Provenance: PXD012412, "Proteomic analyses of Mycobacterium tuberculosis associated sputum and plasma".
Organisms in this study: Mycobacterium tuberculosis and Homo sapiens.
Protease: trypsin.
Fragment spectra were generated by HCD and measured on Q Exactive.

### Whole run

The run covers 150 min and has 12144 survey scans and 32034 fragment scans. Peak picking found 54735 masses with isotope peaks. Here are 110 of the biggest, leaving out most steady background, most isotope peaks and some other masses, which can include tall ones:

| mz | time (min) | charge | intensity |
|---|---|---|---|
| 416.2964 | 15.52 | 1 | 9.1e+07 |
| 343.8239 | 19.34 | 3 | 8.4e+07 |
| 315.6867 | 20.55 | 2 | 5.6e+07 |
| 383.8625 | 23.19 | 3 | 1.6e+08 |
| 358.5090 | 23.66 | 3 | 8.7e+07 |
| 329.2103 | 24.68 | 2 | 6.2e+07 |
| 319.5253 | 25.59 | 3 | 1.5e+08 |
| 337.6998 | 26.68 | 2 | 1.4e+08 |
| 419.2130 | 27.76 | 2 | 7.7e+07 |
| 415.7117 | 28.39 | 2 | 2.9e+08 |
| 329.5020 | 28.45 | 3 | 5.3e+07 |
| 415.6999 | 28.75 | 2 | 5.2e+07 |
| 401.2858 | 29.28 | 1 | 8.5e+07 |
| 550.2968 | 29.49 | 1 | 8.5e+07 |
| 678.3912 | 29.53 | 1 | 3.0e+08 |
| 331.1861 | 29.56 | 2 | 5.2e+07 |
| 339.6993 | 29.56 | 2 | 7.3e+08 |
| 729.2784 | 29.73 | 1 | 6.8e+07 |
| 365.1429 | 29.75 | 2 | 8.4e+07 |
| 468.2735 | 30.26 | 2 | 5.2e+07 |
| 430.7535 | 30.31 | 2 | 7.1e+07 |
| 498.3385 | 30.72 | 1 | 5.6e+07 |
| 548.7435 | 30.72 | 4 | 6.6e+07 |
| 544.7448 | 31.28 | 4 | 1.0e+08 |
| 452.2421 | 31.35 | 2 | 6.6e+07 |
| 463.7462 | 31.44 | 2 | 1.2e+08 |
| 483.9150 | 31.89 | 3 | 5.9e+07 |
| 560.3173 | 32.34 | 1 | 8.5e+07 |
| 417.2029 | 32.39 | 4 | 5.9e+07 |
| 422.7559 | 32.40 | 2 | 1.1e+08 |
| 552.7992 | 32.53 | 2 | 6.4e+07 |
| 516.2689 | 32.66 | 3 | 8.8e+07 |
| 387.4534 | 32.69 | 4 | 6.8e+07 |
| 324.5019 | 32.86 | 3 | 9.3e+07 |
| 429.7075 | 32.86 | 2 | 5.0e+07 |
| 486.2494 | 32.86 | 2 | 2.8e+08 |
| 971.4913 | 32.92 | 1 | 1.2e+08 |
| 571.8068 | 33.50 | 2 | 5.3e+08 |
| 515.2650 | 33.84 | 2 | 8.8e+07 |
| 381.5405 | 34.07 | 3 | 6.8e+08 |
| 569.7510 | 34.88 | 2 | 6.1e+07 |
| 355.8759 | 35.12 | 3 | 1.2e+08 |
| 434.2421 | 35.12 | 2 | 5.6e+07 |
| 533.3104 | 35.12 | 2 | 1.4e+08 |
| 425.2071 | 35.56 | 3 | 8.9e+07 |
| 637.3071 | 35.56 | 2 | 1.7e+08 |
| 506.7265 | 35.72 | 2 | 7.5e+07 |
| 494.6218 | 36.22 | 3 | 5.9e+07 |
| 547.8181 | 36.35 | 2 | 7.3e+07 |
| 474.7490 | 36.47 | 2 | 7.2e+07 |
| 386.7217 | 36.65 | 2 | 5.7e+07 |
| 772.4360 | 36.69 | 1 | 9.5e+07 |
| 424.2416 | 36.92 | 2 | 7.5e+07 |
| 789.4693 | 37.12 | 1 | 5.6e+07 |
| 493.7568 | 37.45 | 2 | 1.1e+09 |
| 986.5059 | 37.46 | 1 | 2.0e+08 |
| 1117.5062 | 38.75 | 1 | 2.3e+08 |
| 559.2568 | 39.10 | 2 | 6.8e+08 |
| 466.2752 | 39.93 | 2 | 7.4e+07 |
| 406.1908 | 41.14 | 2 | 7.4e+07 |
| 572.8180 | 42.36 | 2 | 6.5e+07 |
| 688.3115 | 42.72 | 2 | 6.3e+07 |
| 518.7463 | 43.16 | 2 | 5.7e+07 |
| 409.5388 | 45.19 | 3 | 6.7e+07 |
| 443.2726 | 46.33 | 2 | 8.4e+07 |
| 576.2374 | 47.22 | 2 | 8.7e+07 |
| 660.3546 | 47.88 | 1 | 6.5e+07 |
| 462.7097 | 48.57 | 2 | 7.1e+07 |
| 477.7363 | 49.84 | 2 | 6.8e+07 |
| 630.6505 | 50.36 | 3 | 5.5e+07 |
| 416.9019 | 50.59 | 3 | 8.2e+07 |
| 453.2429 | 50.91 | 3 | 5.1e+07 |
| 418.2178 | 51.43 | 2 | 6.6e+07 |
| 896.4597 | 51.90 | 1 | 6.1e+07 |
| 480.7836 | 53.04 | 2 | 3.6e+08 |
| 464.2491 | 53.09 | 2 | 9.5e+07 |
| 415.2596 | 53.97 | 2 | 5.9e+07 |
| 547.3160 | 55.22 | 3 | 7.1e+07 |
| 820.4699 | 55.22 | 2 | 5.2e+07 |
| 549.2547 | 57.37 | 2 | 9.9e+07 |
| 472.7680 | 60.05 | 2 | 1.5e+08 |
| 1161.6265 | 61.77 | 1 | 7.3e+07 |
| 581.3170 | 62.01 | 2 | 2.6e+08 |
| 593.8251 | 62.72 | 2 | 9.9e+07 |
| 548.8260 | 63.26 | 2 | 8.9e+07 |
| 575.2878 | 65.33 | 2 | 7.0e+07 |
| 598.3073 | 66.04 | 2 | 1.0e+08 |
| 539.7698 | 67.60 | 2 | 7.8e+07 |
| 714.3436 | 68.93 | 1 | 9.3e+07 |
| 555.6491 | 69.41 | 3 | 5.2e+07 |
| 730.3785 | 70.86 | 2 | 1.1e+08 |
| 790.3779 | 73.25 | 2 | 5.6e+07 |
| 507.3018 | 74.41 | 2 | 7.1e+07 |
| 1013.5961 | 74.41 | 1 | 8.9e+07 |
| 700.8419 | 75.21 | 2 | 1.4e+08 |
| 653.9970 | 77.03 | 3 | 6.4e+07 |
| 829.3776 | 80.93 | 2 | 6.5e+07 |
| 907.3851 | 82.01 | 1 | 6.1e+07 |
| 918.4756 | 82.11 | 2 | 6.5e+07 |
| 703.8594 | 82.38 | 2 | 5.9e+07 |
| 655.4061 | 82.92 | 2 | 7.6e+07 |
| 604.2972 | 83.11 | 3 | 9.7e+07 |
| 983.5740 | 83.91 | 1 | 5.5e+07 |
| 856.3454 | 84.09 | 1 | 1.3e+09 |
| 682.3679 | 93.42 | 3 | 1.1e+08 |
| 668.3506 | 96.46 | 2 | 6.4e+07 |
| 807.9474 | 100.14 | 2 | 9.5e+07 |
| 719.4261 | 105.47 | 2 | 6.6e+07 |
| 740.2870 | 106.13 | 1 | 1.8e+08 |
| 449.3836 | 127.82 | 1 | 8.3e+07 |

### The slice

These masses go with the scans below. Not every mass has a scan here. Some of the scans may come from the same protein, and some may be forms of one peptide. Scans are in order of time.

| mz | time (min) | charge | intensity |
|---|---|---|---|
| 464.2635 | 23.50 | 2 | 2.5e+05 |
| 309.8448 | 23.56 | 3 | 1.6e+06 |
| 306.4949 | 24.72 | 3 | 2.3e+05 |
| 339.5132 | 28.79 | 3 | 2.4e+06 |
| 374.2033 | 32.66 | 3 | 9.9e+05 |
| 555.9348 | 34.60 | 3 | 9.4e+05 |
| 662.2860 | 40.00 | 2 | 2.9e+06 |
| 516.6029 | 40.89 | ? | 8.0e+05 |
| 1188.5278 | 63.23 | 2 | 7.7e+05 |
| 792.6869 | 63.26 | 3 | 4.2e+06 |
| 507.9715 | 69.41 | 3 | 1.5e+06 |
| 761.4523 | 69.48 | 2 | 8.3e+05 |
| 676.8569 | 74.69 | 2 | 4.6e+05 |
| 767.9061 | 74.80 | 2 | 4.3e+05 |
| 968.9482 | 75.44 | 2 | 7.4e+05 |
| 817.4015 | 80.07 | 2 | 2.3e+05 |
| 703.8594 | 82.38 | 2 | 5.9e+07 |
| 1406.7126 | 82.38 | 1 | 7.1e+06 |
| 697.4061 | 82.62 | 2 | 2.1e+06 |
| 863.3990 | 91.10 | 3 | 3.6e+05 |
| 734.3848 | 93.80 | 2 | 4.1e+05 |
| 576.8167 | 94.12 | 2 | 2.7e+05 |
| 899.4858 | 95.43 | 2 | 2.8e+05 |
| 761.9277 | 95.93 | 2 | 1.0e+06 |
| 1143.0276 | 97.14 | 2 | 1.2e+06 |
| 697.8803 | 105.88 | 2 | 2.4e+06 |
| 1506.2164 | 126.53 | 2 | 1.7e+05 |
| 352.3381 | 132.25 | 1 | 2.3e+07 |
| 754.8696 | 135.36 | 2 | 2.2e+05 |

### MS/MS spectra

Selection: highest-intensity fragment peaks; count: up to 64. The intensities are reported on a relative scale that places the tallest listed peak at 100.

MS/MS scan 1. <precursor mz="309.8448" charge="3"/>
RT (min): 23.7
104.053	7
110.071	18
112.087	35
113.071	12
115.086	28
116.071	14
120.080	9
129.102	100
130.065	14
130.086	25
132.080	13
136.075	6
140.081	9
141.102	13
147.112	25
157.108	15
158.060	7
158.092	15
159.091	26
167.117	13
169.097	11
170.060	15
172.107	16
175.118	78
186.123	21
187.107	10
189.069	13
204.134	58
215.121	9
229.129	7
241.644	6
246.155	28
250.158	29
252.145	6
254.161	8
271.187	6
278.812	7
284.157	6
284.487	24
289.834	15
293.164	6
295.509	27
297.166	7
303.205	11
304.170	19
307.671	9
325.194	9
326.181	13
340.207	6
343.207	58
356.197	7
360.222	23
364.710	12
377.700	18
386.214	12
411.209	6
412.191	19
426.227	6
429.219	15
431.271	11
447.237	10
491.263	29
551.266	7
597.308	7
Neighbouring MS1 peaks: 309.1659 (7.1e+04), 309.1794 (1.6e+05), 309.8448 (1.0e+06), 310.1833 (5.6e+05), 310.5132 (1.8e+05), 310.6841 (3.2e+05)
Fragment annotation: 112.087 = immonium R-NH3, 157.108 = y1-H2O, 158.092 = y1-NH3, 172.107 = y3 2+, 175.118 = y1, 241.644 = y4-NH3 2+, 250.158 = y4 2+, 254.161 = y2-H2O, 284.157 = b5-H2O 2+, 293.164 = b5 2+, 304.170 = prec-NH3 3+, 326.181 = y3-NH3, 343.207 = y3, 377.700 = y7-NH3 2+, 386.214 = y7 2+, 411.209 = b4-H2O, 412.191 = b4-NH3, 429.219 = b4
Likeliest peptide: RSGQRAPR, 0.95

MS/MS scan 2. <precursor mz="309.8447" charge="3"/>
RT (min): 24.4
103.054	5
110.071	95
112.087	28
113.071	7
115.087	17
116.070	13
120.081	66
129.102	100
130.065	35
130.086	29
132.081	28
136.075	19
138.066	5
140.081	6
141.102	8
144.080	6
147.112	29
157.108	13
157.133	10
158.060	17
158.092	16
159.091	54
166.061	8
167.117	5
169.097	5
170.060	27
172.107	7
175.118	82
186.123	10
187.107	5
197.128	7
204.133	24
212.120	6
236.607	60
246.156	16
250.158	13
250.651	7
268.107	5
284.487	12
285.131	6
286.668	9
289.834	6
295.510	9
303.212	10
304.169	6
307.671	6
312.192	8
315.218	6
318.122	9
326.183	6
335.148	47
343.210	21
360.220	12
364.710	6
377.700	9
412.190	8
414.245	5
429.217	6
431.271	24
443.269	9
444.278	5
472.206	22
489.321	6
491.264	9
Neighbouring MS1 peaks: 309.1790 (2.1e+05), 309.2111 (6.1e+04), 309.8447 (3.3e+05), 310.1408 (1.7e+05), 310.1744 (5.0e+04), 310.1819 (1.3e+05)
Same precursor as scan 1. Recurring here: scan 1's b4, y1, y3, y3 2+ and y4 2+.
Fragment annotation: 112.087 = immonium R-NH3, 157.108 = y1-H2O, 158.092 = y1-NH3, 172.107 = y3 2+, 175.118 = y1, 250.158 = y4 2+, 304.169 = prec-NH3 3+, 326.183 = y3-NH3, 343.210 = y3, 377.700 = y7-NH3 2+, 412.190 = b4-NH3, 429.217 = b4
Likeliest peptide: RSGQRAPR, 0.85; SQRGRAPR, 0.05
The evidence is split between these peptides.

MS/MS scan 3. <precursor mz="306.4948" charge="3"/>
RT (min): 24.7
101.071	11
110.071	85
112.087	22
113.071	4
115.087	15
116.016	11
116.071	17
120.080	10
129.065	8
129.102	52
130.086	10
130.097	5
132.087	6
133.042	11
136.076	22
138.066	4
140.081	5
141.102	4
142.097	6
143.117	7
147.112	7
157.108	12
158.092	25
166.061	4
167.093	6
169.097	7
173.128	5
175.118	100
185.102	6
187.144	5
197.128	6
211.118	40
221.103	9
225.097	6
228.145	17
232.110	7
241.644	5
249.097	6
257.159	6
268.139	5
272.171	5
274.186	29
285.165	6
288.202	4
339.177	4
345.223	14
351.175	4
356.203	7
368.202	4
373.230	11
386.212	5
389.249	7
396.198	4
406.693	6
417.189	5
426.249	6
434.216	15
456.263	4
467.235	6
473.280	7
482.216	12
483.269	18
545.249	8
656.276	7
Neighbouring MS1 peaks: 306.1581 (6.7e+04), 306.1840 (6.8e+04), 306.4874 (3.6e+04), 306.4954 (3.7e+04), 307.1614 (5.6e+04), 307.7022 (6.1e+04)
Fragment annotation: 101.071 = immonium Q, 112.087 = immonium R-NH3, 133.042 = immonium C(cam), 157.108 = y1-H2O, 158.092 = y1-NH3, 175.118 = y1, 211.118 = b2-NH3, 228.145 = b2, 257.159 = y2-NH3, 274.186 = y2, 339.177 = b3-NH3, 356.203 = b3, 417.189 = y3-NH3, 434.216 = y3, 467.235 = b4-NH3, 545.249 = y4-NH3
Likeliest peptide: ARQQC(cam)VR, 0.99

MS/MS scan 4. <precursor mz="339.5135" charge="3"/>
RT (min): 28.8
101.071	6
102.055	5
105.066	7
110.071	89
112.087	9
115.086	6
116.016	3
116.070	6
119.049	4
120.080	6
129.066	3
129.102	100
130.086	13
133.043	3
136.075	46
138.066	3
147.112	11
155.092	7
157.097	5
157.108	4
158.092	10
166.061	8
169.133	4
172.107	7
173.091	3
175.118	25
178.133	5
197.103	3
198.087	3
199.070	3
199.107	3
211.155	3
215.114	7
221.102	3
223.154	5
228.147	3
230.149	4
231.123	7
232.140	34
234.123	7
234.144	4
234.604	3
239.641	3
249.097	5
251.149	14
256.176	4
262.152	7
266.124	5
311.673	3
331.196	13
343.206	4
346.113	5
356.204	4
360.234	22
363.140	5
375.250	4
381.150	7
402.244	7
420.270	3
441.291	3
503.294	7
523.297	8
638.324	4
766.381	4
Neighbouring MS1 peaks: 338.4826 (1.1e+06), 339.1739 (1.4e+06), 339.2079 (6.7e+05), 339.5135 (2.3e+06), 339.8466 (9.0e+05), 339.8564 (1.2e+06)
Fragment annotation: 101.071 = immonium Q, 110.071 = immonium H, 112.087 = immonium R-NH3, 136.075 = immonium Y, 157.108 = y1-H2O, 158.092 = y1-NH3, 172.107 = y3-NH3 2+, 175.118 = y1, 215.114 = y2-NH3, 223.154 = a2, 232.140 = y2, 251.149 = b2, 262.152 = y4 2+, 266.124 = HQ internal, 343.206 = y3-NH3, 360.234 = y3, 381.150 = HQD internal, 523.297 = y4, 638.324 = y5, 766.381 = y6
Likeliest peptide: LHQDYKGR, 0.99

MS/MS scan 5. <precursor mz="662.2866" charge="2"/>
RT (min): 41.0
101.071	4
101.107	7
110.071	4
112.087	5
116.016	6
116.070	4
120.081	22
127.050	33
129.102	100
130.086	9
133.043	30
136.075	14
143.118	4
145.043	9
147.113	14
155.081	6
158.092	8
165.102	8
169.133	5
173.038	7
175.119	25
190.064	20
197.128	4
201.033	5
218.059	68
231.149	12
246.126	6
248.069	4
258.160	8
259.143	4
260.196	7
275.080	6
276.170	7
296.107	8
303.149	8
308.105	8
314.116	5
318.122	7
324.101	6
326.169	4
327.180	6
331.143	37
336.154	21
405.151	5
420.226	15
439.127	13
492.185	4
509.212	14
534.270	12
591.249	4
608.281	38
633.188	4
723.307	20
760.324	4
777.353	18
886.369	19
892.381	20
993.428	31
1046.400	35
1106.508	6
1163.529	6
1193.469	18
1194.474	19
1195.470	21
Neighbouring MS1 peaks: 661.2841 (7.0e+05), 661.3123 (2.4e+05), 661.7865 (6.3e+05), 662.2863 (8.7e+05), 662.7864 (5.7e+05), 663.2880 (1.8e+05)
Fragment annotation: 101.107 = immonium K, 129.102 = y1-H2O, 130.086 = y1-NH3, 133.043 = a1, 147.113 = y1, 190.064 = a2, 218.059 = b2, 260.196 = y2, 303.149 = a3, 331.143 = b3, 420.226 = y3, 534.270 = y4, 760.324 = y6-NH3, 777.353 = y6, 892.381 = y7, 993.428 = y8, 1106.508 = y9, 1163.529 = y10
Likeliest peptide: C(cam)GLTDNENC(cam)LK, 0.99
Probable co-eluting peptide: KFC(cam)YDVSSC(cam)R, 2+, precursor 661.28. Ions: 175.119 = y1, 276.170 = b2, 509.212 = y4, 608.281 = y5, 723.307 = y6, 886.369 = y7, 1046.400 = y8, 1193.469 = y9

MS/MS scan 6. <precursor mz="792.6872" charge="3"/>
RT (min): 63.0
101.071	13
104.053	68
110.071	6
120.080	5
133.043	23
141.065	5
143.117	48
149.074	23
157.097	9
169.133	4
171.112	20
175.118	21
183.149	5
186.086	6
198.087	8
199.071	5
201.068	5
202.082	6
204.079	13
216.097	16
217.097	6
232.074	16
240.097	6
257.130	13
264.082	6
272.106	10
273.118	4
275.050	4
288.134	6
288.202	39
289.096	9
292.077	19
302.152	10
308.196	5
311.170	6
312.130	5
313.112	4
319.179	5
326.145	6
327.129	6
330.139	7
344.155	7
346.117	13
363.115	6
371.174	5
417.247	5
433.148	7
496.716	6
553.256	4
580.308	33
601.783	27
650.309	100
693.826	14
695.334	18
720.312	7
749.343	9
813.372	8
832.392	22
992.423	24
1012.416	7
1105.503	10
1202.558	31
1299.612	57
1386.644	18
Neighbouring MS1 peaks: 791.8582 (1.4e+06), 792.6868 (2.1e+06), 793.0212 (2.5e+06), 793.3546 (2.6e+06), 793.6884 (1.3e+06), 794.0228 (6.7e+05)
Fragment annotation: 101.071 = immonium Q, 104.053 = immonium M, 110.071 = immonium H, 133.043 = immonium C(cam), 143.117 = a2, 171.112 = b2, 175.118 = y1, 186.086 = AN internal, 198.087 = SQ-H2O internal, 202.082 = NS internal, 204.079 = C(cam)A-CO internal, 216.097 = SQ internal, 232.074 = C(cam)A internal, 264.082 = MC(cam)-CO internal, 273.118 = ANS internal, 288.202 = y2, 292.077 = MC(cam) internal, 302.152 = b3, 308.196 = PPL internal, 312.130 = NSQ-H2O internal, 326.145 = SQQ-H2O internal, 330.139 = NSQ internal, 344.155 = SQQ internal, 346.117 = C(cam)AN internal, 363.115 = MC(cam)A internal, 371.174 = PLC(cam) internal, 417.247 = y3, 433.148 = C(cam)ANS internal, 496.716 = y7 2+, 553.256 = y8 2+, 580.308 = y4, 601.783 = y9 2+, 650.309 = y10 2+, 693.826 = y11 2+, 695.334 = y5, 720.312 = PPLC(cam)HD internal, 749.343 = y12-NH3 2+, 813.372 = y13-NH3 2+, 832.392 = y6, 992.423 = y7, 1105.503 = y8, 1202.558 = y9, 1299.612 = y10, 1386.644 = y11
Likeliest peptide: GLMC(cam)ANSQQSPPLC(cam)HDYELR, 0.99

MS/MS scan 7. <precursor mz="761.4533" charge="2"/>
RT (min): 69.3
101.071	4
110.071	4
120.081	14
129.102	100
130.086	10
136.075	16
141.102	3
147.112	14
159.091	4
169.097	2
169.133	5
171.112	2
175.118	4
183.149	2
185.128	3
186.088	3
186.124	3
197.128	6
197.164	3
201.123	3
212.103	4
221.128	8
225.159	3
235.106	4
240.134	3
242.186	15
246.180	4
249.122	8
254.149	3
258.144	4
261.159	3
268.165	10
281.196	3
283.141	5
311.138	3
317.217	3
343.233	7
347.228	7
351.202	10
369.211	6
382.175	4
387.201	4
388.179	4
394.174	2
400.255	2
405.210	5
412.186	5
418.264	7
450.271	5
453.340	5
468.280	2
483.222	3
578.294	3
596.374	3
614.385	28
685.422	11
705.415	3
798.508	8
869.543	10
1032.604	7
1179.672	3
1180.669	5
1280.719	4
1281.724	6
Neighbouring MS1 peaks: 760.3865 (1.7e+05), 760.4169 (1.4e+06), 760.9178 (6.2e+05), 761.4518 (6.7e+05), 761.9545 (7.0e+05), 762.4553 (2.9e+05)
Fragment annotation: 120.081 = immonium F, 129.102 = y1-H2O, 130.086 = y1-NH3, 136.075 = immonium Y, 147.112 = y1, 225.159 = b2-NH3, 242.186 = b2, 246.180 = y2, 268.165 = APV internal, 343.233 = b3, 347.228 = y3, 369.211 = PVAT internal, 382.175 = FYA internal, 394.174 = TFY-H2O internal, 400.255 = y4-H2O, 412.186 = TFY internal, 418.264 = y4, 468.280 = PVATV internal, 483.222 = TFYA internal, 596.374 = y6-H2O, 614.385 = y6, 685.422 = y7, 798.508 = y8, 869.543 = y9, 1032.604 = y10, 1179.672 = y11, 1280.719 = y12, 1281.724 = y12 13C
Likeliest peptide: IKTFYALAPVATVK, 0.99

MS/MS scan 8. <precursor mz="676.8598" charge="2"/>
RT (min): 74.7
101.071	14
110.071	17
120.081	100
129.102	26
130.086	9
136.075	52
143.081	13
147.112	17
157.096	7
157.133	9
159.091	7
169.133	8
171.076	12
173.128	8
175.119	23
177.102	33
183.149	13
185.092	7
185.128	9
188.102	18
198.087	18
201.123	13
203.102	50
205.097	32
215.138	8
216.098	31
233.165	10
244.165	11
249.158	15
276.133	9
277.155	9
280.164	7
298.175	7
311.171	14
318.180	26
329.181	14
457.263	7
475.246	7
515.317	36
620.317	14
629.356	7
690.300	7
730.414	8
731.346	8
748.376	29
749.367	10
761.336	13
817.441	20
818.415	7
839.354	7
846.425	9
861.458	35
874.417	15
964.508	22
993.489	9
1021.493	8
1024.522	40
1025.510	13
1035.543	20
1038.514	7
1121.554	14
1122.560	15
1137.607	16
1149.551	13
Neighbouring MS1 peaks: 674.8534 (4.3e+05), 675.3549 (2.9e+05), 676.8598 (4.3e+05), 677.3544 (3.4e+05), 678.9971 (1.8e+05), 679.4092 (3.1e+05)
Fragment annotation: 120.081 = immonium F, 129.102 = y1-H2O, 130.086 = y1-NH3, 147.112 = y1, 177.102 = a2, 201.123 = y2-NH3, 205.097 = b2, 280.164 = PSL-H2O internal, 298.175 = PSL internal, 318.180 = b3, 515.317 = y5, 629.356 = y6, 730.414 = y7, 817.441 = y8, 964.508 = y9, 1035.543 = y10
Likeliest peptide: GFIAFSTNPSLAK, 0.99

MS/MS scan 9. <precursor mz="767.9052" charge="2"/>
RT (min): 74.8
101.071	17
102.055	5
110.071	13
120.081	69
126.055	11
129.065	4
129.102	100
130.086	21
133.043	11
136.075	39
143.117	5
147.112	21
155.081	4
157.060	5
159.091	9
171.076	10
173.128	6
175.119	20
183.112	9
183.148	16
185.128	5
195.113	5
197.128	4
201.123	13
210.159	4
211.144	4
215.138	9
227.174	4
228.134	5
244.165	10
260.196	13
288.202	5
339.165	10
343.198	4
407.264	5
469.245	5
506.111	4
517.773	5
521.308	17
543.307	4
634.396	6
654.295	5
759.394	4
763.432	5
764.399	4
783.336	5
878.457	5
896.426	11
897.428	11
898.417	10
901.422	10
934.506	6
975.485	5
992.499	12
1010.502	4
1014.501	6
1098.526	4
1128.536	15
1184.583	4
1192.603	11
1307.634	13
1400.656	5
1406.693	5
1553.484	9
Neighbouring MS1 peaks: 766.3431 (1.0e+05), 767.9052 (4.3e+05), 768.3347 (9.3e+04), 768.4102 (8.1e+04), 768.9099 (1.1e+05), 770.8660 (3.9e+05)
Fragment annotation: 102.055 = immonium E, 120.081 = immonium F, 129.102 = y1-H2O, 130.086 = y1-NH3, 147.112 = y1, 210.159 = b2-H2O, 211.144 = b2-NH3, 260.196 = y2, 343.198 = b3, 407.264 = y3, 521.308 = y4, 543.307 = b5, 634.396 = y5, 759.394 = prec-NH3 2+, 763.432 = y6, 878.457 = y7, 901.422 = b8, 975.485 = y8-NH3, 992.499 = y8, 1014.501 = b9, 1128.536 = b10, 1192.603 = y10, 1307.634 = y11, 1406.693 = y12
Likeliest peptide: KVDSLNDEINFLK, 0.99

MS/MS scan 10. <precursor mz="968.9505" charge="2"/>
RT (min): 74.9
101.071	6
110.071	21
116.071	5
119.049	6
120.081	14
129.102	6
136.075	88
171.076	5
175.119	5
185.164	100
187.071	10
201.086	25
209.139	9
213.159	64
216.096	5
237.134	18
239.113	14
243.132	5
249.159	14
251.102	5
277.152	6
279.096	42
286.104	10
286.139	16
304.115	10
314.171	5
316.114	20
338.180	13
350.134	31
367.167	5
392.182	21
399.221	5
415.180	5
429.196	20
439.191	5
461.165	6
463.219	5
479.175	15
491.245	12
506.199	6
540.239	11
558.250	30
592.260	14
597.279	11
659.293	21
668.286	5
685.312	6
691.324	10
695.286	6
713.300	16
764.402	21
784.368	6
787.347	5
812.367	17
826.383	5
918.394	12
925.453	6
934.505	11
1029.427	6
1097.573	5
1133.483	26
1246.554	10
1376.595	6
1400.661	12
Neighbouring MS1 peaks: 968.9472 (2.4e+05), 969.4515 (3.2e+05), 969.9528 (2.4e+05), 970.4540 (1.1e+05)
Fragment annotation: 101.071 = immonium Q, 110.071 = immonium H, 136.075 = immonium Y, 185.164 = a2, 187.071 = DA internal, 201.086 = AE internal, 209.139 = HV-CO internal, 213.159 = b2, 216.096 = SQ internal, 237.134 = HV internal, 239.113 = TH internal, 243.132 = EL internal, 249.159 = LY-CO internal, 251.102 = YD-CO internal, 277.152 = LY internal, 279.096 = YD internal, 304.115 = y3-H2O, 314.171 = AEL internal, 316.114 = DAE internal, 338.180 = THV internal, 350.134 = YDA internal, 367.167 = QTH internal, 429.196 = DAEL internal, 439.191 = HVSD internal, 479.175 = YDAE internal, 491.245 = b4, 540.239 = y5-H2O, 558.250 = y5, 659.293 = y6, 691.324 = b6, 787.347 = y7, 918.394 = y8, 1029.427 = y9-NH3, 1133.483 = y10, 1246.554 = y11
Likeliest peptide: VLYDAELSQMQTHVSDT, 0.99

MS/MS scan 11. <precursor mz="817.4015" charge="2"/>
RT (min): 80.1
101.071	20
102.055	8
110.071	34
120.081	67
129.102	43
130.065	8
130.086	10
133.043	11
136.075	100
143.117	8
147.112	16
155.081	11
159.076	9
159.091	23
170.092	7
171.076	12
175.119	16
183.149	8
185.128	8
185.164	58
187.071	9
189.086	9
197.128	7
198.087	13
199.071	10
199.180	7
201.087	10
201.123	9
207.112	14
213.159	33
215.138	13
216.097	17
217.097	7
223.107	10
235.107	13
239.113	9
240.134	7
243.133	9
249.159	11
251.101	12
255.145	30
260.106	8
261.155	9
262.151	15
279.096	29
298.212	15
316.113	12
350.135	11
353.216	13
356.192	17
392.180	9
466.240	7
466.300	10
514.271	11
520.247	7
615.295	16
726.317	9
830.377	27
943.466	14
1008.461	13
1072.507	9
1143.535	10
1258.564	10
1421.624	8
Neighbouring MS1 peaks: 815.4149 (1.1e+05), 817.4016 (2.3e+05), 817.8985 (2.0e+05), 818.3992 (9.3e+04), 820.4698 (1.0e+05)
Against scan 10, the neutral mass is about 303.10 Da lighter. The peaks in common include scan 10's b2. Moved by the same mass: scan 10's y5 to 255.145 (y2 here), y6 to 356.192 (y3 here), y8 to 615.295 (y5 here), y10 to 830.377 (y7 here), y11 to 943.466 (y8 here).
Fragment annotation: 101.071 = immonium Q, 102.055 = immonium E, 110.071 = immonium H, 136.075 = immonium Y, 185.164 = a2, 213.159 = b2, 255.145 = y2, 316.113 = DAE internal, 350.135 = YDA internal, 356.192 = y3, 392.180 = LYD internal, 466.240 = y4-H2O, 615.295 = y5, 726.317 = y6-NH3, 830.377 = y7, 943.466 = y8, 1072.507 = y9, 1143.535 = y10, 1258.564 = y11, 1421.624 = y12
Likeliest peptide: VLYDAELSQMQTHV, 0.90

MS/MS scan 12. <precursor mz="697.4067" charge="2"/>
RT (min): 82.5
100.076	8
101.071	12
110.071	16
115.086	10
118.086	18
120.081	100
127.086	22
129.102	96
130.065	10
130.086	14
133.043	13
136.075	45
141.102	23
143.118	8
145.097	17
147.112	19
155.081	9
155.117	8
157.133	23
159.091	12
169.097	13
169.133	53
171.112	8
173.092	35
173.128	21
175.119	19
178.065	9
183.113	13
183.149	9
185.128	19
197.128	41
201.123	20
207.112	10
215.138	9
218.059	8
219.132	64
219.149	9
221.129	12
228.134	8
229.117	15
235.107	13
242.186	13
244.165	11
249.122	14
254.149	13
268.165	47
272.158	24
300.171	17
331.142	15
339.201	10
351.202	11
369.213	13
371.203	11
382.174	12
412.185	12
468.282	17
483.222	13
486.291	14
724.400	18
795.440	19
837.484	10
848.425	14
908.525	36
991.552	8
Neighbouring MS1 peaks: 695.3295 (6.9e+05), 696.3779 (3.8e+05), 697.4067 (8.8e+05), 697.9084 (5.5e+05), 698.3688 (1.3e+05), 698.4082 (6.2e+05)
Relative to scan 7, this peptide measures about 128.09 Da lighter. The peaks in common include scan 7's b2. Moved by the same mass: scan 7's y2 to 118.086 (y1 here), y3 to 219.132 (y2 here), y6 to 486.291 (y5 here).
Fragment annotation: 100.076 = y1-H2O, 118.086 = y1, 120.081 = immonium F, 136.075 = immonium Y, 201.123 = y2-H2O, 219.132 = y2, 242.186 = b2, 268.165 = APV internal, 272.158 = y3-H2O, 339.201 = APVA internal, 369.213 = PVAT internal, 382.174 = FYA internal, 412.185 = TFY internal, 468.282 = y5-H2O, 483.222 = TFYA internal, 486.291 = y5, 724.400 = b6, 837.484 = b7, 908.525 = b8
Likeliest peptide: IKTFYALAPVATV, 0.99

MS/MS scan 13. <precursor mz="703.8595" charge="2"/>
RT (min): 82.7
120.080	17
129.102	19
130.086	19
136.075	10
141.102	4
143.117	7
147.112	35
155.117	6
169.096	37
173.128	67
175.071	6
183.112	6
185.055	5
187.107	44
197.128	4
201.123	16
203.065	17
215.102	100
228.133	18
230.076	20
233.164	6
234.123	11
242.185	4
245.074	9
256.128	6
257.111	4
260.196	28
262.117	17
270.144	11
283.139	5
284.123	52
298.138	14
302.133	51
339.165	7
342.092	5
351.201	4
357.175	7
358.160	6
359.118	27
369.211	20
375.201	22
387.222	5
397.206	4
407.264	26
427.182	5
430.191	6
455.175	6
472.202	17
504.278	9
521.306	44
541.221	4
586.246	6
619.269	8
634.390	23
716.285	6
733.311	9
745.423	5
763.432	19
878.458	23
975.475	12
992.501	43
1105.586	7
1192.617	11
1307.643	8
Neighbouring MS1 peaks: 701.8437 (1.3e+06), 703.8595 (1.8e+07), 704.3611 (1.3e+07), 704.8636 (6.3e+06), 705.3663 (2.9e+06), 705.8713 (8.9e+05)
Relative to scan 9, the neutral mass is about 128.09 Da lighter. The peaks in common include that scan's y3, y4, y5, y6, y7, y8, y10 and y11. Moved by the same mass: that scan's b3 to 215.102 (b2 here).
Fragment annotation: 120.080 = immonium F, 129.102 = y1-H2O, 130.086 = y1-NH3, 147.112 = y1, 173.128 = SL-CO internal, 175.071 = DS-CO internal, 183.112 = SL-H2O internal, 185.055 = DS-H2O internal, 187.107 = a2, 201.123 = SL internal, 203.065 = DS internal, 215.102 = b2, 228.133 = LN internal, 230.076 = ND internal, 234.123 = NF-CO internal, 242.185 = y2-H2O, 245.074 = DE internal, 260.196 = y2, 262.117 = NF internal, 284.123 = b3-H2O, 302.133 = b3, 339.165 = EIN-H2O internal, 357.175 = EIN internal, 358.160 = DEI internal, 359.118 = NDE internal, 375.201 = INF internal, 397.206 = b4-H2O, 407.264 = y3, 430.191 = DSLN internal, 472.202 = LNDE internal, 504.278 = y4-NH3, 521.306 = y4, 634.390 = y5, 745.423 = y6-H2O, 763.432 = y6, 878.458 = y7, 975.475 = y8-NH3, 992.501 = y8, 1105.586 = y9, 1192.617 = y10, 1307.643 = y11
Likeliest peptide: VDSLNDEINFLK, 0.99

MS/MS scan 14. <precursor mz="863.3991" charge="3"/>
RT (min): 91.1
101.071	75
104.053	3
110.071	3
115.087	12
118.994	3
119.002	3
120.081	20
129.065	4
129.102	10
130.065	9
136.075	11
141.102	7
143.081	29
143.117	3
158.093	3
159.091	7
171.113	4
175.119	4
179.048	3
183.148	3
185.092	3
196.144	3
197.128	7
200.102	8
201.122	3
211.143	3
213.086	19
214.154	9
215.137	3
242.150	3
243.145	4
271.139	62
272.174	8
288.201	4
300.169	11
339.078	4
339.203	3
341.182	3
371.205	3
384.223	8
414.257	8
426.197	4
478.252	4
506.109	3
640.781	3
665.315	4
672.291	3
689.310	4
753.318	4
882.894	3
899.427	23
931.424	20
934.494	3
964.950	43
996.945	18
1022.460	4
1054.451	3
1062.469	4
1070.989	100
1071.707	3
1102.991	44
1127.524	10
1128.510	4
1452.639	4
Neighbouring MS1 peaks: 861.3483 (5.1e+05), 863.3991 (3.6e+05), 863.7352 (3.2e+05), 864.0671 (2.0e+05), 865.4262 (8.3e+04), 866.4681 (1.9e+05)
Fragment annotation: 101.071 = immonium Q, 104.053 = immonium M, 115.087 = a2, 143.081 = b2, 158.093 = y1-NH3, 175.119 = y1, 243.145 = a3, 271.139 = b3, 339.203 = QLP internal, 384.223 = b4, 414.257 = y3-CH4SO, 478.252 = y3, 640.781 = y10 2+, 689.310 = y5-CH4SO, 753.318 = y5, 882.894 = y14 2+, 899.427 = y15-CH4SO 2+, 931.424 = y15 2+, 964.950 = y16-CH4SO 2+, 996.945 = y16 2+, 1022.460 = y17-CH4SO 2+, 1054.451 = y17 2+, 1070.989 = y18-CH4SO 2+, 1102.991 = y18 2+
Likeliest peptide: AAQLPDMPLEELGQQVDC(cam)DRM(ox)R, 0.99

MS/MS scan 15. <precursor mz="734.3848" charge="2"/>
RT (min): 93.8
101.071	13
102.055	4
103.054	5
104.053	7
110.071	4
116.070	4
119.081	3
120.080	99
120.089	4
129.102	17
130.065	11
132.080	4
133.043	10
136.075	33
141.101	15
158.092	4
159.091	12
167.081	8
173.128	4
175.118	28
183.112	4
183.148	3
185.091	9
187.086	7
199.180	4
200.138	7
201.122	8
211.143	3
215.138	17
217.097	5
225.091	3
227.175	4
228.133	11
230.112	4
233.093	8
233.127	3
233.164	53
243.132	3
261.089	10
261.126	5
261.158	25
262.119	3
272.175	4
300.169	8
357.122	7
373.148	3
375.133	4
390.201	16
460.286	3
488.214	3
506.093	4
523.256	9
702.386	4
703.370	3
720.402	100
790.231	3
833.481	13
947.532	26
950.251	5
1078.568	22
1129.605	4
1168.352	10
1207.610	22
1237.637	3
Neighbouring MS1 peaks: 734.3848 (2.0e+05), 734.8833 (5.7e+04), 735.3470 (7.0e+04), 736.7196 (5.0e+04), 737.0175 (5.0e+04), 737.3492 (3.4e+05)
Fragment annotation: 102.055 = immonium E, 104.053 = immonium M, 120.080 = immonium F, 136.075 = immonium Y, 158.092 = y1-NH3, 175.118 = y1, 183.148 = IP-CO internal, 200.138 = NI-CO internal, 211.143 = IP internal, 215.138 = LE-CO internal, 228.133 = NI internal, 233.093 = EM-CO internal, 233.164 = a2, 243.132 = LE internal, 261.089 = EM internal, 261.158 = b2, 357.122 = EMN-H2O internal, 375.133 = EMN internal, 390.201 = b3, 460.286 = y4, 488.214 = LEMN internal, 702.386 = y6-H2O, 703.370 = y6-NH3, 720.402 = y6, 833.481 = y7, 947.532 = y8, 1078.568 = y9, 1207.610 = y10
Likeliest peptide: FLEMNIPYSVVR, 0.99

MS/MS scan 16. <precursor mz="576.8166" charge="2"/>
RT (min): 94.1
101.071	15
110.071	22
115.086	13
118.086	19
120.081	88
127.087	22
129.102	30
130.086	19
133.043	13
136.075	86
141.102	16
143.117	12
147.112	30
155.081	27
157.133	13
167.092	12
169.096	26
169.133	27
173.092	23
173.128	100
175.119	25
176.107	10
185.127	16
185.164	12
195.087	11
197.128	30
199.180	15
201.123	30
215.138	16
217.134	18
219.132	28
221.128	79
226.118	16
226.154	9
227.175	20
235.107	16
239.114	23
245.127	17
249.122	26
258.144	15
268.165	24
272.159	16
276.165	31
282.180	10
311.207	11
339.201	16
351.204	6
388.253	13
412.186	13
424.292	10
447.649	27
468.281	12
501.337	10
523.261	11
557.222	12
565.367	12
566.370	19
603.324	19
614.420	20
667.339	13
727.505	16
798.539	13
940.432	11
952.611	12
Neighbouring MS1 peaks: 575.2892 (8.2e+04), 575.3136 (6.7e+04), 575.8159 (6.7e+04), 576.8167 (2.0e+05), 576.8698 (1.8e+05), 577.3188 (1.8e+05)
Relative to scan 12, this peptide measures about 241.18 Da lighter. Recurring here: that scan's y1 and y2. Moved by the same mass: scan 12's b8 to 667.339 (b6 here).
Fragment annotation: 118.086 = y1, 120.081 = immonium F, 136.075 = immonium Y, 201.123 = y2-H2O, 219.132 = y2, 221.128 = a2, 249.122 = b2, 268.165 = APV internal, 272.159 = y3-H2O, 282.180 = LAP internal, 339.201 = APVA internal, 412.186 = b3, 468.281 = y5-H2O, 667.339 = b6
Likeliest peptide: TFYALAPVATV, 0.70; other, 0.30

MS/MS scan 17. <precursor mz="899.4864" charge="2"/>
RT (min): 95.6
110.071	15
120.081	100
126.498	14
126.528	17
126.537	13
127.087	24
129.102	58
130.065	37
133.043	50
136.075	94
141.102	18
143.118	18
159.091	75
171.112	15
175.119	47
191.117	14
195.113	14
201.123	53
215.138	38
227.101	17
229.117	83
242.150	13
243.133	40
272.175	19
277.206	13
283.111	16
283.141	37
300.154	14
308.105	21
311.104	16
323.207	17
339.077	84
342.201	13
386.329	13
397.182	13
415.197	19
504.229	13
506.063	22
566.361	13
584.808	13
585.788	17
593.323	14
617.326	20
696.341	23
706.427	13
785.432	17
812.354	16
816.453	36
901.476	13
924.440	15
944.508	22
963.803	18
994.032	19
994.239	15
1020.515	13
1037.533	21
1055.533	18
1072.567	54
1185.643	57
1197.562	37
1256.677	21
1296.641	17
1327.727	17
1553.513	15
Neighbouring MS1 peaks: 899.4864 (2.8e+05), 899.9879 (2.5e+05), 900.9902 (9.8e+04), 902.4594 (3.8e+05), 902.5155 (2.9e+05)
Fragment annotation: 175.119 = y1, 201.123 = a2, 229.117 = b2, 342.201 = b3, 584.808 = y10-NH3 2+, 593.323 = y10 2+, 617.326 = y5, 785.432 = y14 2+, 816.453 = y7, 944.508 = y8, 1055.533 = y9-NH3, 1072.567 = y9, 1185.643 = y10, 1256.677 = y11, 1327.727 = y12
Likeliest peptide: VELEAALQQAKEELAR, 0.99

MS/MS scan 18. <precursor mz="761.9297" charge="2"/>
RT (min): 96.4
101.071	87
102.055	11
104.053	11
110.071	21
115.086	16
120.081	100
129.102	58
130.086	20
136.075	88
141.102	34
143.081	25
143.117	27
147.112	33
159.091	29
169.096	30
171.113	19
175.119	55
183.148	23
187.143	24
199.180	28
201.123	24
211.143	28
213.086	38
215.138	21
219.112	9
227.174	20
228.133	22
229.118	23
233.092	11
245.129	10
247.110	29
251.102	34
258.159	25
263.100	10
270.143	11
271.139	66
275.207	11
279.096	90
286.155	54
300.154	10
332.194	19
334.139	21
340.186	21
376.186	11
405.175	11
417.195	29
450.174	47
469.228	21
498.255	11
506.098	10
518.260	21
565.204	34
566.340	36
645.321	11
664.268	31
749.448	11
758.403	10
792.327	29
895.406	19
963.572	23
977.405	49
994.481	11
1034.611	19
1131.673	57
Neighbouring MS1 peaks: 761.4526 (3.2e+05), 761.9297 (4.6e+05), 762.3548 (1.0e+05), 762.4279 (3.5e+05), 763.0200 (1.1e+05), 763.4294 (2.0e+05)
Fragment annotation: 120.081 = immonium F, 129.102 = y1-H2O, 130.086 = y1-NH3, 136.075 = immonium Y, 147.112 = y1, 251.102 = a2, 270.143 = PAT internal, 275.207 = y2, 279.096 = b2, 376.186 = IDF internal, 498.255 = PATID internal, 566.340 = y10 2+, 645.321 = PATIDF internal, 749.448 = y6, 1034.611 = y9, 1131.673 = y10
Likeliest peptide: YDLPATIDFIVKK, 0.99

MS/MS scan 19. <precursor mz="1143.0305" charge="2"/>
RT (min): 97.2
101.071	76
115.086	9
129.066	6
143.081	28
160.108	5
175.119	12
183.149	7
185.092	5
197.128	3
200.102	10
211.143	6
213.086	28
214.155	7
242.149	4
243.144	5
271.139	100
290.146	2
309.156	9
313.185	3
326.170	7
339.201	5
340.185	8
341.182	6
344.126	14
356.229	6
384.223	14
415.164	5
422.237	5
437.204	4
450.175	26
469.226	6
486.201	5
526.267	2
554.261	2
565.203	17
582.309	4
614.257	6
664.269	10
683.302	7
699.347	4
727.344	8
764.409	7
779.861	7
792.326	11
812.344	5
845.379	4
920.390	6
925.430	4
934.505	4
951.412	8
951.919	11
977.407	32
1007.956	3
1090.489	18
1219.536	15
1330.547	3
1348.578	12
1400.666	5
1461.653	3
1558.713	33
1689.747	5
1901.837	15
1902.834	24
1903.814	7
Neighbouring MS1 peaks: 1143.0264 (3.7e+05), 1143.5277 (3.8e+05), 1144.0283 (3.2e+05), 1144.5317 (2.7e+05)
Against scan 14, this peptide measures about 303.13 Da lighter. Recurring here: that scan's b2, b3, b4 and y1. Shifted by that mass, divided by the ion's charge: that scan's y15 2+ to 779.861 (y13 2+ here), y16 2+ to 845.379 (y14 2+ here), y18 2+ to 951.412 (y16 2+ here).
Fragment annotation: 101.071 = immonium Q, 115.086 = a2, 143.081 = b2, 175.119 = y1, 183.149 = LP-CO internal, 185.092 = PD-CO internal, 200.102 = AQ internal, 211.143 = LP internal, 213.086 = PD internal, 214.155 = QL-CO internal, 242.149 = QL internal, 243.144 = a3, 271.139 = b3, 290.146 = y2, 313.185 = AQL internal, 326.170 = LPD internal, 339.201 = QLP internal, 340.185 = PLE internal, 344.126 = PDM internal, 356.229 = a4, 384.223 = b4, 450.175 = y3, 469.226 = PLEE internal, 554.261 = PDMPL internal, 565.203 = y4, 582.309 = PLEEL internal, 664.269 = y5, 683.302 = PDMPLE internal, 699.347 = a7, 727.344 = b7, 779.861 = y13 2+, 792.326 = y6, 845.379 = y14 2+, 920.390 = y7, 951.412 = y16 2+, 951.919 = y16 2+ 13C, 977.407 = y8, 1007.956 = y17 2+, 1090.489 = y9, 1219.536 = y10, 1348.578 = y11, 1461.653 = y12, 1558.713 = y13, 1689.747 = y14, 1901.837 = y16, 1902.834 = y16 13C
Likeliest peptide: AAQLPDMPLEELGQQVDC(cam)DR, 0.99

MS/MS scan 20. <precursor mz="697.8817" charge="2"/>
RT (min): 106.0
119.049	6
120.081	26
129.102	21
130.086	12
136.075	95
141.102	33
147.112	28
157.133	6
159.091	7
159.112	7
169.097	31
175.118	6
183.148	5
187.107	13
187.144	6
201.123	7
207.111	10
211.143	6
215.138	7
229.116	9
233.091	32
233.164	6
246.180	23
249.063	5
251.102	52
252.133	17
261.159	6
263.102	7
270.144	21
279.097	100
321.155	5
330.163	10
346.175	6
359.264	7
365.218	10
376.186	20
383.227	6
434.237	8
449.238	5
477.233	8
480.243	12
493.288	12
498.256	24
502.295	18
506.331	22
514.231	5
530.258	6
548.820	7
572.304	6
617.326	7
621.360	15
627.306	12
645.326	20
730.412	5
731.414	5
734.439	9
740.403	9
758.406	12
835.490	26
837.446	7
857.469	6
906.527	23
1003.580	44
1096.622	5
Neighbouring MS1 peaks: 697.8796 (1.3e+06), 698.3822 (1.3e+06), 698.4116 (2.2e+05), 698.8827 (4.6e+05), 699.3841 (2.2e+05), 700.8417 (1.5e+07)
Compared with scan 18, this peptide measures about 128.10 Da lighter. Recurring here: that scan's b2 and y1. Shifted by that mass, divided by the ion's charge: that scan's y6 to 621.360 (y5 here), y9 to 906.527 (y8 here), y10 to 1003.580 (y9 here), y10 2+ to 502.295 (y9 2+ here).
Fragment annotation: 120.081 = immonium F, 129.102 = y1-H2O, 130.086 = y1-NH3, 136.075 = immonium Y, 141.102 = PA-CO internal, 147.112 = y1, 169.097 = PA internal, 183.148 = LP-CO internal, 187.144 = TI-CO internal, 201.123 = DL-CO internal, 211.143 = LP internal, 215.138 = TI internal, 229.116 = DL internal, 233.164 = FI-CO internal, 246.180 = y2, 251.102 = a2, 252.133 = PAT-H2O internal, 261.159 = FI internal, 263.102 = DF internal, 270.144 = PAT internal, 279.097 = b2, 330.163 = TID internal, 359.264 = y3, 376.186 = IDF internal, 383.227 = LPAT internal, 477.233 = TIDF internal, 493.288 = y9-H2O 2+, 498.256 = PATID internal, 502.295 = y9 2+, 506.331 = y4, 621.360 = y5, 645.326 = PATIDF internal, 734.439 = y6, 835.490 = y7, 906.527 = y8, 1003.580 = y9
Likeliest peptide: YDLPATIDFIVK, 0.99

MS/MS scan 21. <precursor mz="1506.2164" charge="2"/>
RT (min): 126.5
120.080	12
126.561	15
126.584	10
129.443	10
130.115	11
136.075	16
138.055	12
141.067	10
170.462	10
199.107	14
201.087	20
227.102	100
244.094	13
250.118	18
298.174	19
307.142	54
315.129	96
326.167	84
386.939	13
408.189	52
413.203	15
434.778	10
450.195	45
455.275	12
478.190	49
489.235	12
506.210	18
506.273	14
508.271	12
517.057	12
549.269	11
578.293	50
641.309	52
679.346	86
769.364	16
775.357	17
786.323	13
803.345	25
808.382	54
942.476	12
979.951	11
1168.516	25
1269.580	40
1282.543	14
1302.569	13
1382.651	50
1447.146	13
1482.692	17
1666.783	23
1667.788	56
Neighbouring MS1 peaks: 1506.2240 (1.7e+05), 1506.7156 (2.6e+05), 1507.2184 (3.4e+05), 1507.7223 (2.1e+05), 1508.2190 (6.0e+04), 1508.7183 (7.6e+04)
Fragment annotation: 136.075 = immonium Y, 199.107 = PE-CO internal, 201.087 = b2, 227.102 = PE internal, 244.094 = EN internal, 307.142 = y2, 315.129 = b3, 326.167 = PEV internal, 408.189 = y3, 413.203 = PEVS internal, 450.195 = a4, 478.190 = b4, 489.235 = YPEV internal, 578.293 = y5, 641.309 = PEVSID internal, 679.346 = y6, 775.357 = a7, 786.323 = b7-NH3, 803.345 = b7, 808.382 = y7, 1168.516 = y10, 1269.580 = y11, 1382.651 = y12, 1666.783 = y15
Likeliest peptide: AENYPEVSIDQVGQVLTC(cam)SLETGLTC(cam)K, 0.99

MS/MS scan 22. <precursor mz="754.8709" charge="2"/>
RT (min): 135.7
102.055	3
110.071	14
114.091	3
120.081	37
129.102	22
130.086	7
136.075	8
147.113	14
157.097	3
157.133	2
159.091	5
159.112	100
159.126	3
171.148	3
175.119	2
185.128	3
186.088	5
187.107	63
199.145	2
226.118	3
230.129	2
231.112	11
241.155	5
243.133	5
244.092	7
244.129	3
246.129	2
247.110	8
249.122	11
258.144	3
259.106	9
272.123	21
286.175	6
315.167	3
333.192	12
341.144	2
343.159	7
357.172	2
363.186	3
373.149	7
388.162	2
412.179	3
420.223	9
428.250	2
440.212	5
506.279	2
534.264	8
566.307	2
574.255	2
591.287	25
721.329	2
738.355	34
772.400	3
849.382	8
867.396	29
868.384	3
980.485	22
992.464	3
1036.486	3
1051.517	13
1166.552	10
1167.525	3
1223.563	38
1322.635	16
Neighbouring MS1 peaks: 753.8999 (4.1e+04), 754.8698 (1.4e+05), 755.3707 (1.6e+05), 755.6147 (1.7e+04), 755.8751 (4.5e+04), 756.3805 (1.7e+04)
Fragment annotation: 102.055 = immonium E, 120.081 = immonium F, 129.102 = y1-H2O, 130.086 = y1-NH3, 147.113 = y1, 157.097 = VG internal, 157.133 = AL-CO internal, 159.091 = immonium W, 159.112 = a2, 171.148 = VV-CO internal, 185.128 = AL internal, 187.107 = b2, 199.145 = VV internal, 243.133 = LE internal, 244.092 = GDA internal, 259.106 = GNS internal, 272.123 = VGD internal, 286.175 = b3, 333.192 = y2, 343.159 = VGDA internal, 388.162 = NSW internal, 420.223 = y3, 440.212 = b5-H2O, 534.264 = y4, 574.255 = y5-NH3, 591.287 = y5, 721.329 = y6-NH3, 738.355 = y6, 849.382 = y7-H2O, 867.396 = y7, 980.485 = y8, 1051.517 = y9, 1166.552 = y10, 1223.563 = y11, 1322.635 = y12
Likeliest peptide: SVVGDALEFGNSWK, 0.99

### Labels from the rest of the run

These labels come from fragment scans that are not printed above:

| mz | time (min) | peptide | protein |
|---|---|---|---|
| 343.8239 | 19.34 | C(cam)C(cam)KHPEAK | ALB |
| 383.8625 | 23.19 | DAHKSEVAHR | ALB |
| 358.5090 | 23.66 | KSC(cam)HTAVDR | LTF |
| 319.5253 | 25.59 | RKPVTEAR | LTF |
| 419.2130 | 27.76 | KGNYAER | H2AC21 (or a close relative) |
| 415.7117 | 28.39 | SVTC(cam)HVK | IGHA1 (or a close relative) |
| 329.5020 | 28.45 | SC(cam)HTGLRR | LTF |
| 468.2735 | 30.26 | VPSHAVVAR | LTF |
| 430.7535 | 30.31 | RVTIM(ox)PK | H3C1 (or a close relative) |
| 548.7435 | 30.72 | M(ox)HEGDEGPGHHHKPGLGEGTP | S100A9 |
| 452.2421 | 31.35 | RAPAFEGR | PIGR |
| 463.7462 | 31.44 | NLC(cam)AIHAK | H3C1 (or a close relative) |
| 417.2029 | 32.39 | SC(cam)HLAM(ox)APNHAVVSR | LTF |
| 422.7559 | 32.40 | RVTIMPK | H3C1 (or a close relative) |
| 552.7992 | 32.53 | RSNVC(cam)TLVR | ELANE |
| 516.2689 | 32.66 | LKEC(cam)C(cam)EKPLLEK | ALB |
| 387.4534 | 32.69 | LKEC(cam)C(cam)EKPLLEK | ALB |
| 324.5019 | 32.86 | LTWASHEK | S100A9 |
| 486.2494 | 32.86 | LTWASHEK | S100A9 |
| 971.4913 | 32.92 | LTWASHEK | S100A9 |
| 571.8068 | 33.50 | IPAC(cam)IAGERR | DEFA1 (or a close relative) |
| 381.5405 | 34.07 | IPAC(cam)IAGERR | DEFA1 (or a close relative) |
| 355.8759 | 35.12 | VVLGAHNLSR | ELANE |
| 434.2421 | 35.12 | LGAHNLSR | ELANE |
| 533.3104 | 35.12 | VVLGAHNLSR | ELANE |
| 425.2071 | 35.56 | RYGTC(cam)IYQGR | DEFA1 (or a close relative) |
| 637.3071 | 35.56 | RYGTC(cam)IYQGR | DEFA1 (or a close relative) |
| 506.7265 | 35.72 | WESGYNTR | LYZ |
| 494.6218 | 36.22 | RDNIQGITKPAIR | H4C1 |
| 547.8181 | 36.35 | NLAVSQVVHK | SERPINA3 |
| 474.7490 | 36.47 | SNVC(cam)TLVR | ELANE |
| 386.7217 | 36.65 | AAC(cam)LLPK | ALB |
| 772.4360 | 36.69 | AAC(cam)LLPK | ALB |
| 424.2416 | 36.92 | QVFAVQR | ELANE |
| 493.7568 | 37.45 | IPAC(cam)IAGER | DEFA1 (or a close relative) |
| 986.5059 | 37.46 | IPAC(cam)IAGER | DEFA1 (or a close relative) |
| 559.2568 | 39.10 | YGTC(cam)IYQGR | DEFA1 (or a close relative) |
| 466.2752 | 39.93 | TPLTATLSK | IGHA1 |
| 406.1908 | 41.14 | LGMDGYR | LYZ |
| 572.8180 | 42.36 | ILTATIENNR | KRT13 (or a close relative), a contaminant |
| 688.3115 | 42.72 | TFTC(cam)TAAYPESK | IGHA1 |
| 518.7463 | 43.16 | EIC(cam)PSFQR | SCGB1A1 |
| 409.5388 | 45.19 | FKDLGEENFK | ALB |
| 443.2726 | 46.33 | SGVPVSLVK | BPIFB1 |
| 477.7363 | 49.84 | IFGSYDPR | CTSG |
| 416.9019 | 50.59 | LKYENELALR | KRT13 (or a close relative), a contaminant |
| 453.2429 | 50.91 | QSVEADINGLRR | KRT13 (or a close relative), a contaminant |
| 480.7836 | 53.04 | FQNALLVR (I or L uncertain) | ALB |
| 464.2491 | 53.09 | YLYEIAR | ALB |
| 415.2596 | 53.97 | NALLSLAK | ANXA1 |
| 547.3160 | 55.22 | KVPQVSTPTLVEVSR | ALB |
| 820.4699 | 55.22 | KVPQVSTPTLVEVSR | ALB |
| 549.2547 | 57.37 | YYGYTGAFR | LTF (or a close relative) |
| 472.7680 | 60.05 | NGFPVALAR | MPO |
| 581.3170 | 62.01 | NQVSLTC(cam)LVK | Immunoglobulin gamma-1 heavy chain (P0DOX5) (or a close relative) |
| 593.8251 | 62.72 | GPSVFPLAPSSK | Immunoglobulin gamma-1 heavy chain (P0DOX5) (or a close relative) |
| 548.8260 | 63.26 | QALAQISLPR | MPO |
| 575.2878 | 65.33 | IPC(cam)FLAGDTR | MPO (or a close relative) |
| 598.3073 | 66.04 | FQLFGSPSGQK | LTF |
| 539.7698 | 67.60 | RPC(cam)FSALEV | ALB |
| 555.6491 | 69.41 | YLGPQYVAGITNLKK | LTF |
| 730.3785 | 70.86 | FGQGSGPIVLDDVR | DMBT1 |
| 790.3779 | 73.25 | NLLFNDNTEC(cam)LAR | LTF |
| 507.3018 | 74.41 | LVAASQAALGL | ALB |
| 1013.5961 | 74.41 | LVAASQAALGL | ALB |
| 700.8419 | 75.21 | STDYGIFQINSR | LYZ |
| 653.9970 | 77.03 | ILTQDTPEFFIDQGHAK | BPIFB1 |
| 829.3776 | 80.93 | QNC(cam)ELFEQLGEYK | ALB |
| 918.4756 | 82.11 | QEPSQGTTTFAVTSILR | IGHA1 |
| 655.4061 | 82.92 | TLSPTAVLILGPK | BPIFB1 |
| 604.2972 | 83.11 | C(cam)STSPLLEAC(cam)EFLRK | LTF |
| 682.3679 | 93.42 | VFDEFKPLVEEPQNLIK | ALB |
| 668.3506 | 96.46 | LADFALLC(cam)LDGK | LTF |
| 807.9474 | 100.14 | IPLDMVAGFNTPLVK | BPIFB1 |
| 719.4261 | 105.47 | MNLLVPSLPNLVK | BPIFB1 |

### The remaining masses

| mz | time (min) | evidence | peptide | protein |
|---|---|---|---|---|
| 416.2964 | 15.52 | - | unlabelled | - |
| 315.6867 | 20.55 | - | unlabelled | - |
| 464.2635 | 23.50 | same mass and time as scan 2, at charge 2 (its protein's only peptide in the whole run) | RSGQRAPR | Uncharacterized protein (A0A655ACE1) (rests on one peptide) |
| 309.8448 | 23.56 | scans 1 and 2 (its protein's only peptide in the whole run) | RSGQRAPR | Uncharacterized protein (A0A655ACE1) (rests on one peptide) |
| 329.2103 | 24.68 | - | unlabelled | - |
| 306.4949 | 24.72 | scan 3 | ARQQC(cam)VR | KRT4 (or a close relative), a contaminant |
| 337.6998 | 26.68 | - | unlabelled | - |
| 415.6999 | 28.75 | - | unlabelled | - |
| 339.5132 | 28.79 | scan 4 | LHQDYKGR | MUC5B |
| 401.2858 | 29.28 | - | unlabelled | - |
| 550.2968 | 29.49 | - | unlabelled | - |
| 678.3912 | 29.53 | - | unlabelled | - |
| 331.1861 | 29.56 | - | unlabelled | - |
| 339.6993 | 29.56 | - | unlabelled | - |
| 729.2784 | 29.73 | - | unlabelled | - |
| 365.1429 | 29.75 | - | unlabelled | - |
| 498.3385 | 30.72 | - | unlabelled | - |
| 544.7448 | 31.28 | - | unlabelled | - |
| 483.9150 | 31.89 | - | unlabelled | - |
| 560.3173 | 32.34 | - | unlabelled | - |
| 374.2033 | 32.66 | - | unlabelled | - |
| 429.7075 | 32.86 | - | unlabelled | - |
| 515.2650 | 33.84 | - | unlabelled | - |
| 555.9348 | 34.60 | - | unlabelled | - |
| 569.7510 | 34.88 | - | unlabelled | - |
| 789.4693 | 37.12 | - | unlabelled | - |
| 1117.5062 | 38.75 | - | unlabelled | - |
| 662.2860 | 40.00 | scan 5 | C(cam)GLTDNENC(cam)LK | MUC5B |
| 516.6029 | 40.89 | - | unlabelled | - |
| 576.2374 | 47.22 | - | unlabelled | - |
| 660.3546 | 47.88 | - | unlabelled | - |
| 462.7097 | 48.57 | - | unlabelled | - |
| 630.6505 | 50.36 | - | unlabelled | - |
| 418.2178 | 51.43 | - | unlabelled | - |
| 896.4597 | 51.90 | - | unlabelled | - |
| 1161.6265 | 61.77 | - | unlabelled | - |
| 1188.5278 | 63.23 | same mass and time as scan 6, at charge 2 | GLMC(cam)ANSQQSPPLC(cam)HDYELR | MUC5B |
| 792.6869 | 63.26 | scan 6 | GLMC(cam)ANSQQSPPLC(cam)HDYELR | MUC5B |
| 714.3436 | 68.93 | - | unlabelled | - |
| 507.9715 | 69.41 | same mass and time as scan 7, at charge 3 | IKTFYALAPVATVK | LIPF |
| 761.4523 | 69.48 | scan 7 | IKTFYALAPVATVK | LIPF |
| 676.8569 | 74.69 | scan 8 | GFIAFSTNPSLAK | LIPF |
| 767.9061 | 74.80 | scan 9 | KVDSLNDEINFLK | KRT4 (or a close relative), a contaminant |
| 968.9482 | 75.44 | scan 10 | VLYDAELSQMQTHVSDT | KRT4 (or a close relative), a contaminant |
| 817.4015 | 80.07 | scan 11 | VLYDAELSQMQTHV | KRT4 (or a close relative), a contaminant |
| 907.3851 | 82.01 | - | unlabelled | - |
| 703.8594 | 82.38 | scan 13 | VDSLNDEINFLK | KRT4 (or a close relative), a contaminant |
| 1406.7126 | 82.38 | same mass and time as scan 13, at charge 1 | VDSLNDEINFLK | KRT4 (or a close relative), a contaminant |
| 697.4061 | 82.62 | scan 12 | IKTFYALAPVATV | LIPF |
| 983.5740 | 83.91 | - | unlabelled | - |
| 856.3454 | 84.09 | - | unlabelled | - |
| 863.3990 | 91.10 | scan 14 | AAQLPDMPLEELGQQVDC(cam)DRM(ox)R | MUC5B |
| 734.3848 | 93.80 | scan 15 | FLEMNIPYSVVR | C5 |
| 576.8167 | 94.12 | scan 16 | TFYALAPVATV (uncertain) | LIPF, if the peptide is right |
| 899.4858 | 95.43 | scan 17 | VELEAALQQAKEELAR | KRT4 (or a close relative), a contaminant |
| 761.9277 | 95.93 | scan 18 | YDLPATIDFIVKK | LIPF |
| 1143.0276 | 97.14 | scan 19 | AAQLPDMPLEELGQQVDC(cam)DR | MUC5B |
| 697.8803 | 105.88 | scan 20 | YDLPATIDFIVK | LIPF |
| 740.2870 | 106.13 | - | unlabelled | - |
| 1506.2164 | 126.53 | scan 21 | AENYPEVSIDQVGQVLTC(cam)SLETGLTC(cam)K | MUC5B |
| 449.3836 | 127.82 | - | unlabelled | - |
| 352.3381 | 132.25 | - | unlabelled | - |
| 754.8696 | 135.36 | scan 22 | SVVGDALEFGNSWK | MUC5B |

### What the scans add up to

- Scans 3, 9, 10, 11, 13 and 17: 6 peptides of Keratin, type II cytoskeletal 4 (KRT4, P19013), a common contaminant. These scans cover residues 3-9, 261-290 and 402-417 of its 520 residues.
- Scans 4, 5, 6, 14, 19, 21 and 22: 7 peptides of Mucin-5B (MUC5B, Q9HC84). These scans cover residues 469-479, 1014-1021, 1043-1056, 1382-1423 and 1832-1858 of its 5762 residues.
- Scans 7, 8, 12, 18 and 20: 5 peptides of Gastric triacylglycerol lipase (LIPF, P07098). These scans cover residues 148-160, 178-190 and 192-205 of its 398 residues. Scan 16 may belong here too.